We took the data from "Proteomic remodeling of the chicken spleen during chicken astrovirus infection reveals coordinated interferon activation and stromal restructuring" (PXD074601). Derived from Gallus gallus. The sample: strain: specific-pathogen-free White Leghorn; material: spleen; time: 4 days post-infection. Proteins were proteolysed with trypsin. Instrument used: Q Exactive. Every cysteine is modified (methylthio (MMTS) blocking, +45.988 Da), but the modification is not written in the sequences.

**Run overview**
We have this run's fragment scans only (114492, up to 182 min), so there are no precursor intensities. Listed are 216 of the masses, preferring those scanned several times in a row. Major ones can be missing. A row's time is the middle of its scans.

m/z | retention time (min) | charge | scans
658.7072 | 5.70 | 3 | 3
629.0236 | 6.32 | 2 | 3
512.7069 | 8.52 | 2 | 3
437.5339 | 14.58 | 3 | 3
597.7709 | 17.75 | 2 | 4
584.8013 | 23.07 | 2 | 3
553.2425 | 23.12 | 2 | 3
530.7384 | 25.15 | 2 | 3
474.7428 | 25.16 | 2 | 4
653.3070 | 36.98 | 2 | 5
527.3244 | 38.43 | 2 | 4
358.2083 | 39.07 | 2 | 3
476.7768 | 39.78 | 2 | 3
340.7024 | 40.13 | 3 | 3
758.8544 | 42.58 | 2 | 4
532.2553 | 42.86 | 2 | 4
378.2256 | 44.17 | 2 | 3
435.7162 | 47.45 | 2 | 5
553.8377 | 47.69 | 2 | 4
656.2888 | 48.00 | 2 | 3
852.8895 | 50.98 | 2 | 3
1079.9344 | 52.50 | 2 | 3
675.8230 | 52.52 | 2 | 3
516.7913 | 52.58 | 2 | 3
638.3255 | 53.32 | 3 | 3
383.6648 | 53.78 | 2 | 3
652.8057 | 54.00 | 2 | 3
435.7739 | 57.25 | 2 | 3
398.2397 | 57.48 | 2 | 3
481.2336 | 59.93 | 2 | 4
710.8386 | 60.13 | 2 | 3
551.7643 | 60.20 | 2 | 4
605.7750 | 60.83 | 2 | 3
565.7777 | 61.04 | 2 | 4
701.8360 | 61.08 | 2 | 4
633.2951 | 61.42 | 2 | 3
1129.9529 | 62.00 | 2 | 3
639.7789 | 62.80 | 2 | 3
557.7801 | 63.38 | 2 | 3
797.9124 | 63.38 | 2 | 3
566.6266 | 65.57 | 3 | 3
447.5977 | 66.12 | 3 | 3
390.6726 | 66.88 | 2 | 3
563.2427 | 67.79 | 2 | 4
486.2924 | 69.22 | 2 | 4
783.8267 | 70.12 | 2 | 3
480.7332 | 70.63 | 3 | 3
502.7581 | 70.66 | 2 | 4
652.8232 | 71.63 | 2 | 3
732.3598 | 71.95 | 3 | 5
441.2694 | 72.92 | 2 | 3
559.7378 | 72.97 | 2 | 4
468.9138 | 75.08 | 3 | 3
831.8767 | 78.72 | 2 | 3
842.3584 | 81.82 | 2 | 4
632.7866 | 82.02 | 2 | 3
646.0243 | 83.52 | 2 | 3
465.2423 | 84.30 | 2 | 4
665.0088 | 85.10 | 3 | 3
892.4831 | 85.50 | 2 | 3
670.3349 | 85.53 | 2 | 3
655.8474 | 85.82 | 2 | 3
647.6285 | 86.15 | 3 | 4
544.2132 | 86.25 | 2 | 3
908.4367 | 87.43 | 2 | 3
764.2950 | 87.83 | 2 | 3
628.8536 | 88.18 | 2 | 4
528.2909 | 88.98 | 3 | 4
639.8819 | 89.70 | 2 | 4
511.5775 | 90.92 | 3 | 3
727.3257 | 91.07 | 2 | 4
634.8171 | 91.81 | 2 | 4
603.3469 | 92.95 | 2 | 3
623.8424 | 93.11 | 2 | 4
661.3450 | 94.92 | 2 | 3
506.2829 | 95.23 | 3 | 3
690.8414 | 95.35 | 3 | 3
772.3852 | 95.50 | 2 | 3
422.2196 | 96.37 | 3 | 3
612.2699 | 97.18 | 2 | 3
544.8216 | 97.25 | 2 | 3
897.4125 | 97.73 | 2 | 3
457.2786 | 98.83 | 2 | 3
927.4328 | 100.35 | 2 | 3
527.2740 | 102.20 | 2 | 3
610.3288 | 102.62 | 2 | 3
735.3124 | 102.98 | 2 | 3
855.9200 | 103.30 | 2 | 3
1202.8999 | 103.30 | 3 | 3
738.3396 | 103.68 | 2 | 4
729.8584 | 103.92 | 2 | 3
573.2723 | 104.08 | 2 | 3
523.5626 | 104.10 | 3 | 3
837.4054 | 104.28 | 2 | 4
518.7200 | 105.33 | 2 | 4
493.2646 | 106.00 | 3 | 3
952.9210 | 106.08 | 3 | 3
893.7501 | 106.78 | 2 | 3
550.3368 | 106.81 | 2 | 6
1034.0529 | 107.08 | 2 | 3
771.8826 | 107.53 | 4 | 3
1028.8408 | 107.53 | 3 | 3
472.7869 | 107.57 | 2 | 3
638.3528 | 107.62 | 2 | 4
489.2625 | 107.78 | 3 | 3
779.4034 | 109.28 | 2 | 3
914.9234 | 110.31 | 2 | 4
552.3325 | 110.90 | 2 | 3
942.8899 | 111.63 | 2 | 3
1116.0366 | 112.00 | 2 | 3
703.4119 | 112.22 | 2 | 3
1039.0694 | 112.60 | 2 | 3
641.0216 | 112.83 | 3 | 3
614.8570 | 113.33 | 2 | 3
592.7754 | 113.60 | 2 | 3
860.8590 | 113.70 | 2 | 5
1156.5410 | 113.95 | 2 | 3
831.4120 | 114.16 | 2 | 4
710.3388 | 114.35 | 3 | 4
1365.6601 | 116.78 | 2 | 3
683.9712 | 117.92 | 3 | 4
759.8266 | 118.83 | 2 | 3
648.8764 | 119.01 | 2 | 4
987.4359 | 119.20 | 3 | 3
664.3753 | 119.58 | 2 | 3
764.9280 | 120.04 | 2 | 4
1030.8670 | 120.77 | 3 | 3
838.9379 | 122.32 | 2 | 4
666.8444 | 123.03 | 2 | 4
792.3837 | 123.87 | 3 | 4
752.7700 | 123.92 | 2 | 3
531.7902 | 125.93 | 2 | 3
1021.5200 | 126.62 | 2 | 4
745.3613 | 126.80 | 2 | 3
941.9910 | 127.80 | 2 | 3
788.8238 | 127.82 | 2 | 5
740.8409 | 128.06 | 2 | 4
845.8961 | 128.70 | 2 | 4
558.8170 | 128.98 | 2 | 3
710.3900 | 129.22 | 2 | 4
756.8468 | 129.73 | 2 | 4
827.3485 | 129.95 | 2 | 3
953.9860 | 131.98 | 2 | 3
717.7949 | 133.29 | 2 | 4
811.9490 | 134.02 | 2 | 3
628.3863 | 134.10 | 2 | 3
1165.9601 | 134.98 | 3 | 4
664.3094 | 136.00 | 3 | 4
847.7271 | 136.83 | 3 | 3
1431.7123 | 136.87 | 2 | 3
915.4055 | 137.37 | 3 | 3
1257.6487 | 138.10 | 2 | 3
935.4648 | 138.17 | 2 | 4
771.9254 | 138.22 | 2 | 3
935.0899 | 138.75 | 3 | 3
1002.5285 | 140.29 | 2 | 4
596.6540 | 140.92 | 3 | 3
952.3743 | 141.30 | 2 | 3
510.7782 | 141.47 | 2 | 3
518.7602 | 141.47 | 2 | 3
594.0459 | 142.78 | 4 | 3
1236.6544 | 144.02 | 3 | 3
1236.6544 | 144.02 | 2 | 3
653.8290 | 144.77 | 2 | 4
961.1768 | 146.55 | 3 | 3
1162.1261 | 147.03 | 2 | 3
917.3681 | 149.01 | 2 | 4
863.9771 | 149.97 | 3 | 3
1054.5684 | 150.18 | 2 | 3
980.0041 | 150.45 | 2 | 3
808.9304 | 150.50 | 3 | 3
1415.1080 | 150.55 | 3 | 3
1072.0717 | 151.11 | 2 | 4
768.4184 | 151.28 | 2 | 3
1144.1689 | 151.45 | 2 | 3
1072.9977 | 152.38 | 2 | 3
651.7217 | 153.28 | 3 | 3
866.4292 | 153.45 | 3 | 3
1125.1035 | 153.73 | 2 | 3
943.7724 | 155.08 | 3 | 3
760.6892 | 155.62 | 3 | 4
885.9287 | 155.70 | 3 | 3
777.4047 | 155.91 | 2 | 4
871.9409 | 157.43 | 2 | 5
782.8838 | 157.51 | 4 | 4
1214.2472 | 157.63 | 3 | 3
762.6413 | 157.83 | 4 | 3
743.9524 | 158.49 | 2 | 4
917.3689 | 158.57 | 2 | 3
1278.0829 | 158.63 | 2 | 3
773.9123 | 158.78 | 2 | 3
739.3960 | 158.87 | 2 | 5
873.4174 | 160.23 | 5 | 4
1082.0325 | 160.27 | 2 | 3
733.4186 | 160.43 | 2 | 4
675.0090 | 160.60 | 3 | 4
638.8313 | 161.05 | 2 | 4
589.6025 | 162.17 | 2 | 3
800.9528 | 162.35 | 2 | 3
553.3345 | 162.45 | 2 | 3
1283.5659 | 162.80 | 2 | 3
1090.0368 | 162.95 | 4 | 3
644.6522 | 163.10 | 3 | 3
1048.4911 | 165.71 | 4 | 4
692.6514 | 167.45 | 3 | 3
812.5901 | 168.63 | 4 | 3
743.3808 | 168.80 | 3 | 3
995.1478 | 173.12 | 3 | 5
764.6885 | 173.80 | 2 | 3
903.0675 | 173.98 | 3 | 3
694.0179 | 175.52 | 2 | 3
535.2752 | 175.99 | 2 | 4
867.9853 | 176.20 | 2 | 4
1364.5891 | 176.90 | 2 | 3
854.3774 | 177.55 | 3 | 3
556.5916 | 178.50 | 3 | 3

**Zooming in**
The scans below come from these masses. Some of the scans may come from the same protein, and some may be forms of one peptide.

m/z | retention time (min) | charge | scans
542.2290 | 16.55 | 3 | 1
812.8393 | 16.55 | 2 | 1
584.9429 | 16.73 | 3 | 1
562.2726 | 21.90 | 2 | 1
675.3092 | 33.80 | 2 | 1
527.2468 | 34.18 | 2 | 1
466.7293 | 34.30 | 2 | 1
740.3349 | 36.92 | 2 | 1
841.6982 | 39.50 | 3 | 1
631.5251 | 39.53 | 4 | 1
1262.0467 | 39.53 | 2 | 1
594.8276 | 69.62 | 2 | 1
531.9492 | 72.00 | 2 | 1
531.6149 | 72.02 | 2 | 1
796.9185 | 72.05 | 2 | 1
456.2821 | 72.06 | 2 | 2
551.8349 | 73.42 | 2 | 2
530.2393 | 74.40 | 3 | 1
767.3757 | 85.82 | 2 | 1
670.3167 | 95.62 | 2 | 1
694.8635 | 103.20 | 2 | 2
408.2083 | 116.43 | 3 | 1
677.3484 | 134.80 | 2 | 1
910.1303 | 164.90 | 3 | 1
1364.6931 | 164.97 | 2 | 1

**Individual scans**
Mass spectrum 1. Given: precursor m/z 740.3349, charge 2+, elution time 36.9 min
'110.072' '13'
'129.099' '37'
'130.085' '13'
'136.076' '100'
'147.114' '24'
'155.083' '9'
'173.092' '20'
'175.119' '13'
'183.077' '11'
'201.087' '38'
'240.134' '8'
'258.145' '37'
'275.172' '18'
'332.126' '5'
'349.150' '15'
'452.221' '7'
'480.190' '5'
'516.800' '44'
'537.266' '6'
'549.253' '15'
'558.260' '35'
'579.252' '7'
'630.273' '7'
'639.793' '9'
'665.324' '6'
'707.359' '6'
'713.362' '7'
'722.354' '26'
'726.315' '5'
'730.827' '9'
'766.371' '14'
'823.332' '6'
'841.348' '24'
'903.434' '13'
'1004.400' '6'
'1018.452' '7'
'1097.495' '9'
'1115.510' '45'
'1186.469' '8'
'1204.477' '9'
Leading candidate: EAYPDHTQFDQK via the M+1 peak (very high, 99%)
Fragment annotation:
- 147.114: y(1)
- 275.172: y(2)
- 537.266: y(4)
- 665.324: y(5)
- 766.371: y(6)
- 903.434: y(7)
- 452.221: y(7)^2+
- 1018.452: y(8)
- 1115.510: y(9)
- 558.260: y(9)^2+
- 639.793: y(10)^2+
- 201.087: b(2)
- 1204.477: b(10)
- 130.085: y(1)-NH3
- 258.145: y(2)-NH3
- 1097.495: y(9)-H2O
- 549.253: y(9)-H2O^2+
- 183.077: b(2)-H2O
- 1186.469: b(10)-H2O
- 173.092: a(2)
- 730.827: precursor-H2O^2+
- 579.252: internal PDHTQ
- 110.072: imm. H
- 136.076: imm. Y

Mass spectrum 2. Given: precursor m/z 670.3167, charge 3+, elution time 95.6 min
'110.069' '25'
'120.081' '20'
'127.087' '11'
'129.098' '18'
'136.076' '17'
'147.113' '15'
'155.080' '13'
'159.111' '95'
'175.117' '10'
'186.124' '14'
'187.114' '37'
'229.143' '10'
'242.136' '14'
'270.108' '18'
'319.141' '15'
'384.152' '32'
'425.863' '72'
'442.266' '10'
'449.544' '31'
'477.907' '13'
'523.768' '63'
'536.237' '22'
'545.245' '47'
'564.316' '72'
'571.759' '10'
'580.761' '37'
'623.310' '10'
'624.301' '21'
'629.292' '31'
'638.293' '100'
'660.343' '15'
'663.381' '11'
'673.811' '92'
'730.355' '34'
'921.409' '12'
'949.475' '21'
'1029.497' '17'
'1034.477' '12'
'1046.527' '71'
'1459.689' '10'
Leading candidate: no reliable match

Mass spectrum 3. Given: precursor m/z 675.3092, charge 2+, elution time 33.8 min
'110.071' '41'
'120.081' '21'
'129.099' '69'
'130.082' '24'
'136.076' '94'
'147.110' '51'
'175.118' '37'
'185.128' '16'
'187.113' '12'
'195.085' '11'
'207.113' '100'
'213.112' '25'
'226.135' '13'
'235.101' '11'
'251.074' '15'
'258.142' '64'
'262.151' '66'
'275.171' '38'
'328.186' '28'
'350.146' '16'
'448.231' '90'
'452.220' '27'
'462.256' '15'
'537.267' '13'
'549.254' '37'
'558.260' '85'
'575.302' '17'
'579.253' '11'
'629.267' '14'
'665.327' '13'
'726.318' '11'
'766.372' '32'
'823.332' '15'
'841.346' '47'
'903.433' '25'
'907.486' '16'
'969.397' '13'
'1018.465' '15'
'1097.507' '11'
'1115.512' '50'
Leading candidate: AYPDHTQFDQK (very high, 99%)
Fragment annotation:
- 275.171: y(2)
- 537.267: y(4)
- 665.327: y(5)
- 766.372: y(6)
- 903.433: y(7)
- 452.220: y(7)^2+
- 1018.465: y(8)
- 1115.512: y(9)
- 558.260: y(9)^2+
- 258.142: y(2)-NH3
- 1097.507: y(9)-H2O
- 549.254: y(9)-H2O^2+
- 207.113: a(2)
- 350.146: internal PDH
- 579.253: internal PDHTQ
- 726.318: internal PDHTQF
- 110.071: imm. H
- 120.081: imm. F
- 136.076: imm. Y

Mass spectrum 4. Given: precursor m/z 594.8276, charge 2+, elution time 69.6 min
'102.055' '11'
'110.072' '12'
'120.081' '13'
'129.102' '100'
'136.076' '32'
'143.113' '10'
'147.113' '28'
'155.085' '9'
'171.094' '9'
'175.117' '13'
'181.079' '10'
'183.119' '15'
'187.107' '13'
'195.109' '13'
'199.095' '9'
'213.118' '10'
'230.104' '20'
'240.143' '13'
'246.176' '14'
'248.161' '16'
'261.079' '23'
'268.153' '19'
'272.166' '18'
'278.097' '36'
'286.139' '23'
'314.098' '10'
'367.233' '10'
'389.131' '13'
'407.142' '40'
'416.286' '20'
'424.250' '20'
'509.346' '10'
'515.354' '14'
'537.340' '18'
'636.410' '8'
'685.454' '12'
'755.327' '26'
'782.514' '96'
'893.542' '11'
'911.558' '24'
Leading candidate: CKEPGIVGIVK (very high, 99%)
Fragment annotation:
- 147.113: y(1)
- 416.286: y(4)
- 515.354: y(5)
- 685.454: y(7)
- 782.514: y(8)
- 911.558: y(9)
- 278.097: b(2)
- 407.142: b(3)
- 129.102: y(1)-H2O
- 893.542: y(9)-H2O
- 389.131: b(3)-H2O
- 367.233: internal PGIV
- 537.340: internal PGIVGI
- 102.055: imm. E

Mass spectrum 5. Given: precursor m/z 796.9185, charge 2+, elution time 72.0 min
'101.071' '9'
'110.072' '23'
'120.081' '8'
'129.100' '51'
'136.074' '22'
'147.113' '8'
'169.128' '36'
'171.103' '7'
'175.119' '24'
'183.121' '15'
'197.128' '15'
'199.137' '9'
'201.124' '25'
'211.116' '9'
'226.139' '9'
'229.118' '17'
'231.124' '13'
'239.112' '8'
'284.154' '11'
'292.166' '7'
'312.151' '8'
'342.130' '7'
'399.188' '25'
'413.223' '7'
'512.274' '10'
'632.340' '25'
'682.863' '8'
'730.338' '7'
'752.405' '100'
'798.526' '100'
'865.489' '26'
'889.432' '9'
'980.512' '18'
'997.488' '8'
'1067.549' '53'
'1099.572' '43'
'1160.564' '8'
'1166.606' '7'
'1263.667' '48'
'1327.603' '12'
Leading candidate: EVTPVSDIPIETHR (very high, 99%)
Fragment annotation:
- 175.119: y(1)
- 413.223: y(3)
- 752.405: y(6)
- 865.489: y(7)
- 980.512: y(8)
- 1067.549: y(9)
- 1166.606: y(10)
- 1263.667: y(11)
- 632.340: y(11)^2+
- 682.863: y(12)^2+
- 229.118: b(2)
- 201.124: a(2)
- 197.128: internal PV
- 239.112: internal TH
- 399.188: internal PVSD
- 512.274: internal PVSDI
- 110.072: imm. H

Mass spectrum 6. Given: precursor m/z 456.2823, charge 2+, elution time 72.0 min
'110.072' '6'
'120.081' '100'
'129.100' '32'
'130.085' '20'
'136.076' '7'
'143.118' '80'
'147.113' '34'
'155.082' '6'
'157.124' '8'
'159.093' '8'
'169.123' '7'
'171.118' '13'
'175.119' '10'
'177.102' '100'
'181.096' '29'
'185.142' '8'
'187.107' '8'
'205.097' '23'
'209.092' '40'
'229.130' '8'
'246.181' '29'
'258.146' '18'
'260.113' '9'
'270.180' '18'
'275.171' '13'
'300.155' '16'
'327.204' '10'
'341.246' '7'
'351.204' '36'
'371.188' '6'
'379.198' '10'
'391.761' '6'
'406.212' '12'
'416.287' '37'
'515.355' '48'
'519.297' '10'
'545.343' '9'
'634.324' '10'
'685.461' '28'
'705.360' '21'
Relative to scan 4, the neutral mass is about 277.09 Da lighter. The peaks in common include that scan's y(1), y(4), y(5) and y(7).
Leading candidate: EPGIVGIVK (very high, 99%)
Fragment annotation:
- 147.113: y(1)
- 246.181: y(2)
- 416.287: y(4)
- 515.355: y(5)
- 685.461: y(7)
- 391.761: y(8)^2+
- 130.085: y(1)-NH3
- 209.092: b(2)-H2O
- 379.198: b(4)-H2O
- 270.180: internal GIV
- 327.204: internal GIVG

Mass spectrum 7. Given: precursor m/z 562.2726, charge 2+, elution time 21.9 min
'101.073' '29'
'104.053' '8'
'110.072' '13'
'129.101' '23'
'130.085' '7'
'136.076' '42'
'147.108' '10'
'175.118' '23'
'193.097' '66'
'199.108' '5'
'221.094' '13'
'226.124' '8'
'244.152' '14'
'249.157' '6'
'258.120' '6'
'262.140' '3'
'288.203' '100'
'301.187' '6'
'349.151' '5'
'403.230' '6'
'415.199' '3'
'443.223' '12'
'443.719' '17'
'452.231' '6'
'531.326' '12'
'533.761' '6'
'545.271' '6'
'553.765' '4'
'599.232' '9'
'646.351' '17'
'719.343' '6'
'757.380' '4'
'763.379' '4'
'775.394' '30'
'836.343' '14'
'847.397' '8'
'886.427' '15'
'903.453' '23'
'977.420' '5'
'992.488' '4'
Leading candidate: GYQEDKDIR (very high, 99%)
Fragment annotation:
- 175.118: y(1)
- 288.203: y(2)
- 403.230: y(3)
- 531.326: y(4)
- 646.351: y(5)
- 775.394: y(6)
- 903.453: y(7)
- 452.231: y(7)^2+
- 533.761: y(8)^2+
- 221.094: b(2)
- 349.151: b(3)
- 836.343: b(7)
- 757.380: y(6)-H2O
- 886.427: y(7)-NH3
- 443.223: y(7)-H2O^2+
- 443.719: y(7)-NH3^2+
- 193.097: a(2)
- 553.765: precursor-NH3^2+
- 101.073: imm. Q
- 136.076: imm. Y

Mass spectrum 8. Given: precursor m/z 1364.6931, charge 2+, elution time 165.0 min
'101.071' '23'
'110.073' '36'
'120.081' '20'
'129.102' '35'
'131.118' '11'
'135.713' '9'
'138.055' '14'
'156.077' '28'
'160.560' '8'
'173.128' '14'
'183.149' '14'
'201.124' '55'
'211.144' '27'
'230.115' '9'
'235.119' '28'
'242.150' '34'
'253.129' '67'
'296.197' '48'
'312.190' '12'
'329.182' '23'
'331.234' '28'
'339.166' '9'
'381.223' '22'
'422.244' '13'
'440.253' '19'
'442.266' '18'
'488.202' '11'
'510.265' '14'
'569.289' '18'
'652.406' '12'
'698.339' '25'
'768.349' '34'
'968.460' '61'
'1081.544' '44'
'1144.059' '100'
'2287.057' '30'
Leading candidate: LSIQPLTQEEFDFVLSLEEEKPH (high, 90%)
Fragment annotation:
- 156.077: y(1)
- 253.129: y(2)
- 381.223: y(3)
- 510.265: y(4)
- 768.349: y(6)
- 968.460: y(8)
- 1081.544: y(9)
- 1144.059: y(19)^2+
- 201.124: b(2)
- 442.266: b(4)
- 652.406: b(6)
- 235.119: y(2)-H2O
- 296.197: b(3)-H2O
- 173.128: a(2)
- 183.149: internal PL-CO
- 211.144: internal PL
- 230.115: internal TQ
- 242.150: internal IQ
- 312.190: internal PLT
- 329.182: internal SIQ
- 440.253: internal QPLT
- 488.202: internal TQEE
- 569.289: internal PLTQE
- 698.339: internal PLTQEE
- 101.071: imm. Q
- 110.073: imm. H
- 120.081: imm. F

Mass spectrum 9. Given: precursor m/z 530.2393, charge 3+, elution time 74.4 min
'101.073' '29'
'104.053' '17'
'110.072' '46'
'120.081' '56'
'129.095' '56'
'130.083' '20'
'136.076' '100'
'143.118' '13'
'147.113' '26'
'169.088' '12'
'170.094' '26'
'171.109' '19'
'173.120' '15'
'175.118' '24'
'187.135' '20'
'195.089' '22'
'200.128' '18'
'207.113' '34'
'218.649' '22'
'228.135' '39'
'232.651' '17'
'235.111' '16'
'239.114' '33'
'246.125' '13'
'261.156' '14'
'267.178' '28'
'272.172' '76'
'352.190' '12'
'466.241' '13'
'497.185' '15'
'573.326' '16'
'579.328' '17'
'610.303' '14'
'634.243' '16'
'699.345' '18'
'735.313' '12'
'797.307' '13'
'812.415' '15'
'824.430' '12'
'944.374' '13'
Leading candidate: LGQQAFFYHSNCK (very high, 99%)
Fragment annotation:
- 147.113: y(1)
- 497.185: y(4)
- 634.243: y(5)
- 797.307: y(6)
- 944.374: y(7)
- 143.118: a(2)
- 110.072: imm. H
- 120.081: imm. F
- 136.076: imm. Y

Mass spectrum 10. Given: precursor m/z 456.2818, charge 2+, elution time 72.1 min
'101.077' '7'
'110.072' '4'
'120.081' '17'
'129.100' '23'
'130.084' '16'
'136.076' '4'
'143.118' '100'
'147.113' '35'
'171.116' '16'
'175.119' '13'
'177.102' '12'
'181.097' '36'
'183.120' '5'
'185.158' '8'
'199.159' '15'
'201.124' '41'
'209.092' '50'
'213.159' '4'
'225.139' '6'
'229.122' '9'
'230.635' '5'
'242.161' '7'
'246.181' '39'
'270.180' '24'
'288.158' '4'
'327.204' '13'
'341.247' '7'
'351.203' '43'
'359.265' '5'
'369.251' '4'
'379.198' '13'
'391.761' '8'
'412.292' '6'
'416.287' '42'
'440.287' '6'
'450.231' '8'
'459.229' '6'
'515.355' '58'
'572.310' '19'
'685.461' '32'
The same precursor as scan 6 and at about the same time. Shared peaks include scan 6's y(1), y(2), y(4), y(5), y(7) and y(8)^2+.
Leading candidate: EPGIVGIVK (very high, 99%)
Fragment annotation:
- 147.113: y(1)
- 246.181: y(2)
- 359.265: y(3)
- 416.287: y(4)
- 515.355: y(5)
- 685.461: y(7)
- 391.761: y(8)^2+
- 130.084: y(1)-NH3
- 209.092: b(2)-H2O
- 379.198: b(4)-H2O
- 270.180: internal GIV
- 327.204: internal GIVG
- 369.251: internal VGIV

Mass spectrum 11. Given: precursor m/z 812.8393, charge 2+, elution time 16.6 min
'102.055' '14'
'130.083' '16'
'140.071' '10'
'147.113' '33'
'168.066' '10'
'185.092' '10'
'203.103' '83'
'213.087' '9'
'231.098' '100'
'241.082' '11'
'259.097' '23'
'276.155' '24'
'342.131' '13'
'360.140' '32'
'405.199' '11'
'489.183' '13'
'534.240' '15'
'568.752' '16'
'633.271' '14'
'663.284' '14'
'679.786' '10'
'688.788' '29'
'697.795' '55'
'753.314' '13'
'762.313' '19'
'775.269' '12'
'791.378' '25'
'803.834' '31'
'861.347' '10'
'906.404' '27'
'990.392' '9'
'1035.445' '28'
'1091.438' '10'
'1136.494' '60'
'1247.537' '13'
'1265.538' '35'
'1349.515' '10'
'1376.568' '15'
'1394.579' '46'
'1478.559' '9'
Leading candidate: TEEETEDKEEEEK (very high, 99%)
Fragment annotation:
- 147.113: y(1)
- 276.155: y(2)
- 405.199: y(3)
- 534.240: y(4)
- 663.284: y(5)
- 791.378: y(6)
- 906.404: y(7)
- 1035.445: y(8)
- 1136.494: y(9)
- 568.752: y(9)^2+
- 1265.538: y(10)
- 633.271: y(10)^2+
- 1394.579: y(11)
- 697.795: y(11)^2+
- 762.313: y(12)^2+
- 231.098: b(2)
- 360.140: b(3)
- 489.183: b(4)
- 1091.438: b(9)
- 1349.515: b(11)
- 1478.559: b(12)
- 1247.537: y(10)-H2O
- 1376.568: y(11)-H2O
- 688.788: y(11)-H2O^2+
- 753.314: y(12)-H2O^2+
- 213.087: b(2)-H2O
- 342.131: b(3)-H2O
- 203.103: a(2)
- 803.834: precursor-H2O^2+
- 102.055: imm. E

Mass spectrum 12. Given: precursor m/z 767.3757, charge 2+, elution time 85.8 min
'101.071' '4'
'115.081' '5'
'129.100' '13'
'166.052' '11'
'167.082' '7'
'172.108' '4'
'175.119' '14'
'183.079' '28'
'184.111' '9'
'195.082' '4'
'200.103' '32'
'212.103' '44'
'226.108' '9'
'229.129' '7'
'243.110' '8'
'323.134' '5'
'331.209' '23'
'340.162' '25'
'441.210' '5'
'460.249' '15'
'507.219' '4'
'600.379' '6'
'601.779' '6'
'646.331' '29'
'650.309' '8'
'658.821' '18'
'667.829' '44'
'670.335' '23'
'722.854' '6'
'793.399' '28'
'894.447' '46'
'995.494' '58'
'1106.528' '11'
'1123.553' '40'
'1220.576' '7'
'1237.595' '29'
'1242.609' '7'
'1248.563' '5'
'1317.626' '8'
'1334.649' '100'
Leading candidate: AQPNQTTFWEGVR (very high, 99%)
Fragment annotation:
- 175.119: y(1)
- 331.209: y(3)
- 460.249: y(4)
- 646.331: y(5)
- 793.399: y(6)
- 894.447: y(7)
- 995.494: y(8)
- 1123.553: y(9)
- 1237.595: y(10)
- 1334.649: y(11)
- 667.829: y(11)^2+
- 200.103: b(2)
- 1106.528: y(9)-NH3
- 1220.576: y(10)-NH3
- 1317.626: y(11)-NH3
- 658.821: y(11)-H2O^2+
- 722.854: y(12)-H2O^2+
- 183.079: b(2)-NH3
- 172.108: a(2)
- 212.103: internal PN
- 243.110: internal NQ
- 340.162: internal QPN
- 441.210: internal PNQT
- 101.071: imm. Q

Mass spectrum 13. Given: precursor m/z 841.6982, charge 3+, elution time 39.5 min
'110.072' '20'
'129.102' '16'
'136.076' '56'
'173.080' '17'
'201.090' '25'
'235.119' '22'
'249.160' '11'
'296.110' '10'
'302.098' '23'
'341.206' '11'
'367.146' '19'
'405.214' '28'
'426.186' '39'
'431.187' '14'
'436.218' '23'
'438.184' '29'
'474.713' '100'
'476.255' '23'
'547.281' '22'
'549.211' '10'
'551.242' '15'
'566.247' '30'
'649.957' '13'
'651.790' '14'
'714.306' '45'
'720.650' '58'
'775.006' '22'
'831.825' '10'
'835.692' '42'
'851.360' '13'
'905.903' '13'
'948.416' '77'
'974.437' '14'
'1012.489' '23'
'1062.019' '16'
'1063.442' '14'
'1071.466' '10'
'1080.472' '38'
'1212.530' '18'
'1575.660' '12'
Leading candidate: EAYPDHTQFDQKDPHYDSSSR (very high, 99%)
Fragment annotation:
- 436.218: y(4)
- 551.242: y(5)
- 714.306: y(6)
- 851.360: y(7)
- 426.186: y(7)^2+
- 948.416: y(8)
- 474.713: y(8)^2+
- 1063.442: y(9)
- 905.903: y(15)^2+
- 974.437: y(16)^2+
- 1080.472: y(18)^2+
- 720.650: y(18)^3+
- 775.006: y(19)^3+
- 201.090: b(2)
- 1575.660: b(13)
- 651.790: y(11)-NH3^2+
- 835.692: precursor-H2O^3+
- 235.119: internal PH
- 110.072: imm. H
- 136.076: imm. Y

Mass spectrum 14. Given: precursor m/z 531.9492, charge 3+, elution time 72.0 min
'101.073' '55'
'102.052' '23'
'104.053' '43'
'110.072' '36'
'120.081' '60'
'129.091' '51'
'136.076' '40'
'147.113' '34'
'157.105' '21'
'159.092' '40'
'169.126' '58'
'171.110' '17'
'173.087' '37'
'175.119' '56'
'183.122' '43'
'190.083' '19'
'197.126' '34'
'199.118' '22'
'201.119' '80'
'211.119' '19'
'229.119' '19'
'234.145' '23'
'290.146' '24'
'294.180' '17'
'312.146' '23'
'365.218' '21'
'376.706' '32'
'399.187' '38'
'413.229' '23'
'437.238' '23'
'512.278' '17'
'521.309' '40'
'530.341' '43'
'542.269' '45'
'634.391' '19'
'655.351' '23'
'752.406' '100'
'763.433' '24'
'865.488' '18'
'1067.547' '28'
Leading candidate: EVTPVSDIPIETHR via the M+1 peak (very high, 99%)
Fragment annotation:
- 175.119: y(1)
- 413.229: y(3)
- 542.269: y(4)
- 655.351: y(5)
- 752.406: y(6)
- 376.706: y(6)^2+
- 865.488: y(7)
- 1067.547: y(9)
- 229.119: b(2)
- 399.187: internal PVSD
- 110.072: imm. H

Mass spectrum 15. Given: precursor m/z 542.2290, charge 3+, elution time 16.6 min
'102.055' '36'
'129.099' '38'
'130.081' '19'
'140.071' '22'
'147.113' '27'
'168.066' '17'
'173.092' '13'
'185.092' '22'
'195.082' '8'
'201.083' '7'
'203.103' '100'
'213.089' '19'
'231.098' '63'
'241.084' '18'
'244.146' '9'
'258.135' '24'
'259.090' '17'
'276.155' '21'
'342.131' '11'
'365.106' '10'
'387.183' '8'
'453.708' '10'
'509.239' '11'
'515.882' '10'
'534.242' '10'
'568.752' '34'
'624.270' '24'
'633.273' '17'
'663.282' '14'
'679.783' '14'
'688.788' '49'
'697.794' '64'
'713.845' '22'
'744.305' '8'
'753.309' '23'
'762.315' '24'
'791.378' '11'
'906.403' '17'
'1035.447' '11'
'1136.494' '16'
The same neutral mass as scan 11, at another charge and at about the same time. Recurring here: scan 11's y(6), y(7), y(8), y(9), y(9)^2+, y(10)^2+, y(11)^2+ and y(12)^2+.
Leading candidate: TEEETEDKEEEEK (very high, 99%)
Fragment annotation:
- 147.113: y(1)
- 276.155: y(2)
- 203.103: y(3)^2+
- 534.242: y(4)
- 663.282: y(5)
- 791.378: y(6)
- 906.403: y(7)
- 453.708: y(7)^2+
- 1035.447: y(8)
- 1136.494: y(9)
- 568.752: y(9)^2+
- 633.273: y(10)^2+
- 697.794: y(11)^2+
- 762.315: y(12)^2+
- 231.098: b(2)
- 624.270: y(10)-H2O^2+
- 688.788: y(11)-H2O^2+
- 753.309: y(12)-H2O^2+
- 213.089: b(2)-H2O
- 342.131: b(3)-H2O
- 102.055: imm. E

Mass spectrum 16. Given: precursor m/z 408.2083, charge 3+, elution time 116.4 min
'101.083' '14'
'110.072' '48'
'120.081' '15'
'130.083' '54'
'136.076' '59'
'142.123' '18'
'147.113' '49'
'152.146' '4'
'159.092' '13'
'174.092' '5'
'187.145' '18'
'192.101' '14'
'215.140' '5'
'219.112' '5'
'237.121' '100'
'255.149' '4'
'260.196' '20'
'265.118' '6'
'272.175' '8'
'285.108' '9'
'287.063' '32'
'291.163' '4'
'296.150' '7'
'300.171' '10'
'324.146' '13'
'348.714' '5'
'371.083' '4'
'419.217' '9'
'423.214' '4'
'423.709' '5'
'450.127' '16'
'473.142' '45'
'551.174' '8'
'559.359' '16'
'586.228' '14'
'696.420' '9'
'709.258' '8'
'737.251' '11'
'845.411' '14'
Leading candidate: ITYCHWLLK (very high, 99%)
Fragment annotation:
- 147.113: y(1)
- 260.196: y(2)
- 187.145: y(3)^2+
- 559.359: y(4)
- 696.420: y(5)
- 348.714: y(5)^2+
- 845.411: y(6)
- 423.214: y(6)^2+
- 215.140: b(2)
- 450.127: internal YCH
- 473.142: internal CHW
- 551.174: internal TYCH
- 586.228: internal CHWL
- 110.072: imm. H
- 136.076: imm. Y
- 159.092: imm. W

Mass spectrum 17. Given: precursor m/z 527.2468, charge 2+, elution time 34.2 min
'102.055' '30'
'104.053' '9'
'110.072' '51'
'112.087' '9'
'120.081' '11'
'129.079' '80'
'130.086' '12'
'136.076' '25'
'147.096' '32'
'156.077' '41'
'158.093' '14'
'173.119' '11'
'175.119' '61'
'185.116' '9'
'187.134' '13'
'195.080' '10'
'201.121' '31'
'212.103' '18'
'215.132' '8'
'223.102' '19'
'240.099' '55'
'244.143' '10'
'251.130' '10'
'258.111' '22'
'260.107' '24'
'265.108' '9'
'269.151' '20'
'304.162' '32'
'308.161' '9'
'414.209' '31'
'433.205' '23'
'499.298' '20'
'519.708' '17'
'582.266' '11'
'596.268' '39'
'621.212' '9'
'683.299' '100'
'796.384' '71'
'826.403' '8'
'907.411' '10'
Leading candidate: EQLSYEER (very high, 99%)
Fragment annotation:
- 175.119: y(1)
- 304.162: y(2)
- 433.205: y(3)
- 596.268: y(4)
- 683.299: y(5)
- 796.384: y(6)
- 258.111: b(2)
- 158.093: y(1)-NH3
- 907.411: y(7)-NH3
- 240.099: b(2)-H2O
- 102.055: a(1)
- 201.121: internal LS
- 112.087: imm. R-NH3
- 136.076: imm. Y

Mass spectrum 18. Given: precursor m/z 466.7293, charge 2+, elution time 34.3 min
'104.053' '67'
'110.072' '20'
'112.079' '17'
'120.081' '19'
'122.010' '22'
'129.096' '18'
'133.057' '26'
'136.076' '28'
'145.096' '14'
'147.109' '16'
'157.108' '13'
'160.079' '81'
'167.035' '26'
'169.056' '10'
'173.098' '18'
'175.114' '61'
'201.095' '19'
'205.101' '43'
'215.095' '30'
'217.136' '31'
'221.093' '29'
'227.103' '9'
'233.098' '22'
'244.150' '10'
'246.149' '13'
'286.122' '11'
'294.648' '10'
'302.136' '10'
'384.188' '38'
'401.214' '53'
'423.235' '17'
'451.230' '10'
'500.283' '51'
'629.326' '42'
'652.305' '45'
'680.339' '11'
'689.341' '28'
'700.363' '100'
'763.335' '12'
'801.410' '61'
Leading candidate: YGPDVPER (low, 55%)
Fragment annotation:
- 401.214: y(3)
- 500.283: y(4)
- 221.093: b(2)
- 157.108: y(1)-H2O
- 384.188: y(3)-NH3
- 136.076: imm. Y

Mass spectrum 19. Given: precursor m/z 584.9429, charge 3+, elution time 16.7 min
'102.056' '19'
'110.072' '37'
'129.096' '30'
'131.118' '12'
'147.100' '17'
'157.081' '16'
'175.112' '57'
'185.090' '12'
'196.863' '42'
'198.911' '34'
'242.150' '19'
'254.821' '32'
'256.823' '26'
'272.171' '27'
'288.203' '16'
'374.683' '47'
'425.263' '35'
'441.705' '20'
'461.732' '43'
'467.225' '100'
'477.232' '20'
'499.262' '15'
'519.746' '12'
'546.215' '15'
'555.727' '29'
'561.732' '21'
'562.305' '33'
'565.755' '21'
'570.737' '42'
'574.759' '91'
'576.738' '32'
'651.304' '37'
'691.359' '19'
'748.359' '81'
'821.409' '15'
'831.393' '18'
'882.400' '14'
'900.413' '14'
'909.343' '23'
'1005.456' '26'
Leading candidate: SSSRPTSAGSSPSSSSAGR (low, 60%)
Fragment annotation:
- 651.304: y(7)
- 748.359: y(8)
- 374.683: y(8)^2+
- 831.393: b(9)
- 1005.456: b(11)
- 900.413: b(10)-H2O

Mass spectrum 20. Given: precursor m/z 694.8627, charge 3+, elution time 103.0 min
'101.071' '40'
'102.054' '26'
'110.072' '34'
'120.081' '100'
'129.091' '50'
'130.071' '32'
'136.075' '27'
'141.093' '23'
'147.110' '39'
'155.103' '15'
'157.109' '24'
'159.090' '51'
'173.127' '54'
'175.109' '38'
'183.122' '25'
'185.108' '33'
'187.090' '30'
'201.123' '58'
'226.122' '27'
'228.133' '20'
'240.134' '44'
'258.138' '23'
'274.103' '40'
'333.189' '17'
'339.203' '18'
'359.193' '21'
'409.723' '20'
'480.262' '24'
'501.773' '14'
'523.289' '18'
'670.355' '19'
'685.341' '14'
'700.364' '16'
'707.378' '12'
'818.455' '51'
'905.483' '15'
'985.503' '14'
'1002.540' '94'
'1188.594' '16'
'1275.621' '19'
Leading candidate: no confident match

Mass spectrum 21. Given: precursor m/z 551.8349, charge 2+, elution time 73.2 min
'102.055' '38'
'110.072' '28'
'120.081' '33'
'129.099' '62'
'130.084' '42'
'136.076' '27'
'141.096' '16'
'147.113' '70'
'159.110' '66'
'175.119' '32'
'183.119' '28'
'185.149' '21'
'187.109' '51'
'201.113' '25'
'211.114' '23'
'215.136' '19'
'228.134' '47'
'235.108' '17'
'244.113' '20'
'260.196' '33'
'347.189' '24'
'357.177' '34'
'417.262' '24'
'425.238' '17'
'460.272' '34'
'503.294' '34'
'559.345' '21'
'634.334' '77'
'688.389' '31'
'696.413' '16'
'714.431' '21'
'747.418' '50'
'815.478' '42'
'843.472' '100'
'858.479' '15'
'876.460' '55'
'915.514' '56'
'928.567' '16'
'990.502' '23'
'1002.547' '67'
Leading candidate: RFIPLSEIK (very high, 98%)
Fragment annotation:
- 147.113: y(1)
- 260.196: y(2)
- 417.262: b(3)
- 714.431: b(6)
- 843.472: b(7)
- 130.084: y(1)-NH3
- 696.413: b(6)-H2O
- 815.478: a(7)
- 102.055: imm. E
- 120.081: imm. F
Looks chimeric with: LNELMSQIR [z=2] - y(1) 175.119, b(2) 228.134, b(3) 357.177, y(4) 503.294, y(5) 634.334, y(6) 747.418, y(7) 876.460, y(8) 990.502

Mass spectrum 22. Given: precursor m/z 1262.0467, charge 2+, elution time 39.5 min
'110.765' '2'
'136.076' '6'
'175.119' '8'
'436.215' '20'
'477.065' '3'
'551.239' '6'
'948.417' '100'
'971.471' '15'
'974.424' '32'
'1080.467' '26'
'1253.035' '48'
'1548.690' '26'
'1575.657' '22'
Same neutral mass as scan 13, at another charge and at about the same time. The peaks in common include that scan's b(13), y(4), y(5), y(8), y(16)^2+ and y(18)^2+.
Leading candidate: EAYPDHTQFDQKDPHYDSSSR (high, 90%)
Fragment annotation:
- 175.119: y(1)
- 436.215: y(4)
- 551.239: y(5)
- 948.417: y(8)
- 974.424: y(16)^2+
- 1080.467: y(18)^2+
- 1575.657: b(13)
- 1253.035: precursor-H2O^2+
- 136.076: imm. Y

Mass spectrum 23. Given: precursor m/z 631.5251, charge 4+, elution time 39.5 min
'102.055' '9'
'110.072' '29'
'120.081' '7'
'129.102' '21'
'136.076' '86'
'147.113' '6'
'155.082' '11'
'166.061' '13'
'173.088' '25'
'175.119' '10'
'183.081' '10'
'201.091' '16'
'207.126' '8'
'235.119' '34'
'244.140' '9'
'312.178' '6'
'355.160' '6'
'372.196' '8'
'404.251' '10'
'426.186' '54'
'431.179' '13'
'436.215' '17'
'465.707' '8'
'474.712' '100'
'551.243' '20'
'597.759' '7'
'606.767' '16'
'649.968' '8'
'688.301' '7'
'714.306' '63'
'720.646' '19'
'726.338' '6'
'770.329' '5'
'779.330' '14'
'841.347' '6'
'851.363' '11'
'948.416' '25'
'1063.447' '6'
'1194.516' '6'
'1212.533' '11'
Same neutral mass as scan 13, in a different charge state and at about the same time. The peaks in common include that scan's y(5), y(6), y(7), y(7)^2+, y(8), y(8)^2+, y(9) and y(18)^3+.
Leading candidate: EAYPDHTQFDQKDPHYDSSSR (very high, 99%)
Fragment annotation:
- 175.119: y(1)
- 436.215: y(4)
- 551.243: y(5)
- 714.306: y(6)
- 851.363: y(7)
- 426.186: y(7)^2+
- 948.416: y(8)
- 474.712: y(8)^2+
- 1063.447: y(9)
- 688.301: y(17)^3+
- 720.646: y(18)^3+
- 244.140: y(2)-H2O
- 465.707: y(8)-H2O^2+
- 779.330: b(13)-H2O^2+
- 102.055: a(1)
- 207.126: internal PH-CO
- 235.119: internal PH
- 110.072: imm. H
- 120.081: imm. F
- 136.076: imm. Y

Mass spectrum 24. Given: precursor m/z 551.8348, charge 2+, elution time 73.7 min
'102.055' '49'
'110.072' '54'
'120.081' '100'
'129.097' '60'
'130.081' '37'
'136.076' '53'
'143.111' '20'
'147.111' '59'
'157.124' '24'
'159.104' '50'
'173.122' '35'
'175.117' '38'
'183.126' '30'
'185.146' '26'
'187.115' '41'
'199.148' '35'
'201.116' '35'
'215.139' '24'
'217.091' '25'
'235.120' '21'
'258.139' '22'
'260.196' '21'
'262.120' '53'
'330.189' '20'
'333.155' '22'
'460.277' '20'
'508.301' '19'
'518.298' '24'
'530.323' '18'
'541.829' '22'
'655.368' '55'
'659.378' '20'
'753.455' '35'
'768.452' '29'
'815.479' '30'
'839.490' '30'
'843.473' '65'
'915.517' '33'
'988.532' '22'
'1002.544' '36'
The same precursor as scan 21. Shared peaks include that scan's b(7), y(1) and y(2).
Leading candidate: RFIPLSEIK (high, 90%)
Fragment annotation:
- 147.111: y(1)
- 260.196: y(2)
- 843.473: b(7)
- 815.479: a(7)
- 102.055: imm. E
- 120.081: imm. F

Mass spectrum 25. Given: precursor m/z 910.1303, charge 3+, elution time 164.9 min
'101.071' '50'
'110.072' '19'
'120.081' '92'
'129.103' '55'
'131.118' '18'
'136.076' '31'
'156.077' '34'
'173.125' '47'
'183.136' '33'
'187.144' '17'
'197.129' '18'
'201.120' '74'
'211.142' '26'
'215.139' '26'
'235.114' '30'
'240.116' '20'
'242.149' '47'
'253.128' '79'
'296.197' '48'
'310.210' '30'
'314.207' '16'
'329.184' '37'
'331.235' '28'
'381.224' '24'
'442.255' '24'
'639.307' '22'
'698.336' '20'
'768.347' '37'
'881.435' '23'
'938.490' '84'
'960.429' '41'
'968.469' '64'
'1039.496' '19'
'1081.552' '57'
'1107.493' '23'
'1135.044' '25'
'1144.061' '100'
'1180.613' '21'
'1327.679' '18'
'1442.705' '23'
The same neutral mass as scan 8, at another charge and at about the same time. Recurring here: that scan's b(2), y(1), y(2), y(3), y(6), y(8), y(9) and y(19)^2+.
Leading candidate: LSIQPLTQEEFDFVLSLEEEKPH (very high, 99%)
Fragment annotation:
- 156.077: y(1)
- 253.128: y(2)
- 381.224: y(3)
- 639.307: y(5)
- 768.347: y(6)
- 881.435: y(7)
- 968.469: y(8)
- 1081.552: y(9)
- 1180.613: y(10)
- 1327.679: y(11)
- 1442.705: y(12)
- 1144.061: y(19)^2+
- 201.120: b(2)
- 314.207: b(3)
- 1135.044: y(19)-H2O^2+
- 296.197: b(3)-H2O
- 187.144: internal LT-CO
- 197.129: internal LT-H2O
- 211.142: internal PL
- 215.139: internal LT
- 242.149: internal IQ
- 329.184: internal SIQ
- 698.336: internal PLTQEE
- 101.071: imm. Q
- 110.072: imm. H
- 120.081: imm. F

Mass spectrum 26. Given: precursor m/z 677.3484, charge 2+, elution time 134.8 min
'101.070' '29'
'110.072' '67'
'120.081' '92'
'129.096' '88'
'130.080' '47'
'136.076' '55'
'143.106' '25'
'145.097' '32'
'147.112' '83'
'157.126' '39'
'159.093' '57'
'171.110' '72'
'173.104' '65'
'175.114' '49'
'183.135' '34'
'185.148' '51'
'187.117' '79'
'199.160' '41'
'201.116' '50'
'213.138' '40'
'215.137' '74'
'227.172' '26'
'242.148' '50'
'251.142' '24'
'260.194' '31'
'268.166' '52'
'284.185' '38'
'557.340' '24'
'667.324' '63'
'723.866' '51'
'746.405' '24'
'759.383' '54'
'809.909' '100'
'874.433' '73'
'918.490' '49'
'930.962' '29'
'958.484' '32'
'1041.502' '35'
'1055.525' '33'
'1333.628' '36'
Leading candidate: IGAADLCYIAAVK (high, 90%)
Fragment annotation:
- 147.112: y(1)
- 1041.502: y(9)
- 171.110: b(2)
- 242.148: b(3)
- 136.076: imm. Y

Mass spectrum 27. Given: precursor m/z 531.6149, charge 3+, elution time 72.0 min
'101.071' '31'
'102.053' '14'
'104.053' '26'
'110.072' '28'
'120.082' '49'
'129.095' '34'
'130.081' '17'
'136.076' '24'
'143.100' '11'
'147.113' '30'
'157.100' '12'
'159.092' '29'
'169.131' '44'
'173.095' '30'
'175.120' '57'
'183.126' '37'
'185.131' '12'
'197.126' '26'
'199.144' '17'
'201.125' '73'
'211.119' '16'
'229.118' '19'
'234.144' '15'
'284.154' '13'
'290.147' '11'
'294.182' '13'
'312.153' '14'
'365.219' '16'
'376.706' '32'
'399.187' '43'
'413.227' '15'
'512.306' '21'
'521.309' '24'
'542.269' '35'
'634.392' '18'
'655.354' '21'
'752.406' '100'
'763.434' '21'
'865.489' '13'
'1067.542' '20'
Same neutral mass as scan 5, in a different charge state and at about the same time. The peaks in common include scan 5's b(2), y(1), y(3), y(6), y(7) and y(9).
Leading candidate: EVTPVSDIPIETHR (very high, 99%)
Fragment annotation:
- 175.120: y(1)
- 413.227: y(3)
- 542.269: y(4)
- 655.354: y(5)
- 752.406: y(6)
- 376.706: y(6)^2+
- 865.489: y(7)
- 1067.542: y(9)
- 229.118: b(2)
- 312.153: b(3)-H2O
- 102.053: a(1)
- 201.125: a(2)
- 399.187: internal PVSD
- 110.072: imm. H

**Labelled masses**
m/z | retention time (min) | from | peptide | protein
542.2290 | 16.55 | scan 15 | TEEETEDKEEEEK | THYN1
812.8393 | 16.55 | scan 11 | TEEETEDKEEEEK | THYN1
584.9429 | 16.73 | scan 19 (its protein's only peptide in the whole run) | SSSRPTSAGSSPSSSSAGR (uncertain) | OSBPL10, if the peptide is right (rests on one peptide)
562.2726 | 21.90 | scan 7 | GYQEDKDIR | ATP13A1
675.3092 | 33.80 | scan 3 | AYPDHTQFDQK | THYN1
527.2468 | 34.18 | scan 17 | EQLSYEER | HEBP1
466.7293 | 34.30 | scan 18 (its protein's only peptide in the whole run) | YGPDVPER (uncertain) | VWA8, if the peptide is right (rests on one peptide)
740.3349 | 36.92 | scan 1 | EAYPDHTQFDQK via the M+1 peak | THYN1
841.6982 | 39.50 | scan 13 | EAYPDHTQFDQKDPHYDSSSR | THYN1
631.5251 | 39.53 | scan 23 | EAYPDHTQFDQKDPHYDSSSR | THYN1
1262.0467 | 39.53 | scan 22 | EAYPDHTQFDQKDPHYDSSSR | THYN1
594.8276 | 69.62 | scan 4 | CKEPGIVGIVK | THYN1
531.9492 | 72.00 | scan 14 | EVTPVSDIPIETHR via the M+1 peak | ATP13A1
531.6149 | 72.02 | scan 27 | EVTPVSDIPIETHR | ATP13A1
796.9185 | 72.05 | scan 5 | EVTPVSDIPIETHR | ATP13A1
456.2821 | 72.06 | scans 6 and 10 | EPGIVGIVK | THYN1
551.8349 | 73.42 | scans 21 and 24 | RFIPLSEIK | THYN1
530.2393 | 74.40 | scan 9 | LGQQAFFYHSNCK | THYN1
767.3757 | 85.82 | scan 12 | AQPNQTTFWEGVR | THYN1
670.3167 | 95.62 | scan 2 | unknown | -
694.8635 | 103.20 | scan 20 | unknown | -
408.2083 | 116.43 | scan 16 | ITYCHWLLK | THYN1
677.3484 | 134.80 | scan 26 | IGAADLCYIAAVK | ATP13A1
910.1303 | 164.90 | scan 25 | LSIQPLTQEEFDFVLSLEEEKPH | THYN1
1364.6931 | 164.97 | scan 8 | LSIQPLTQEEFDFVLSLEEEKPH | THYN1

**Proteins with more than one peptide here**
- Scans 1, 3, 4, 6, 8, 9, 10, 11, 12, 13, 15, 16, 21, 22, 23, 24 and 25: 11 peptides of Thymocyte nuclear protein 1 (THYN1, Q90679). These scans cover residues 26-38, 69-77, 99-111, 124-145, 149-169, 188-196 and 220-242 of its 242 residues.
- Scans 5, 7, 14, 26 and 27: 3 peptides of Endoplasmic reticulum transmembrane helix translocase (ATP13A1, A0A8V0XGA8). These scans cover residues 251-259, 599-612 and 685-697 of its 1259 residues.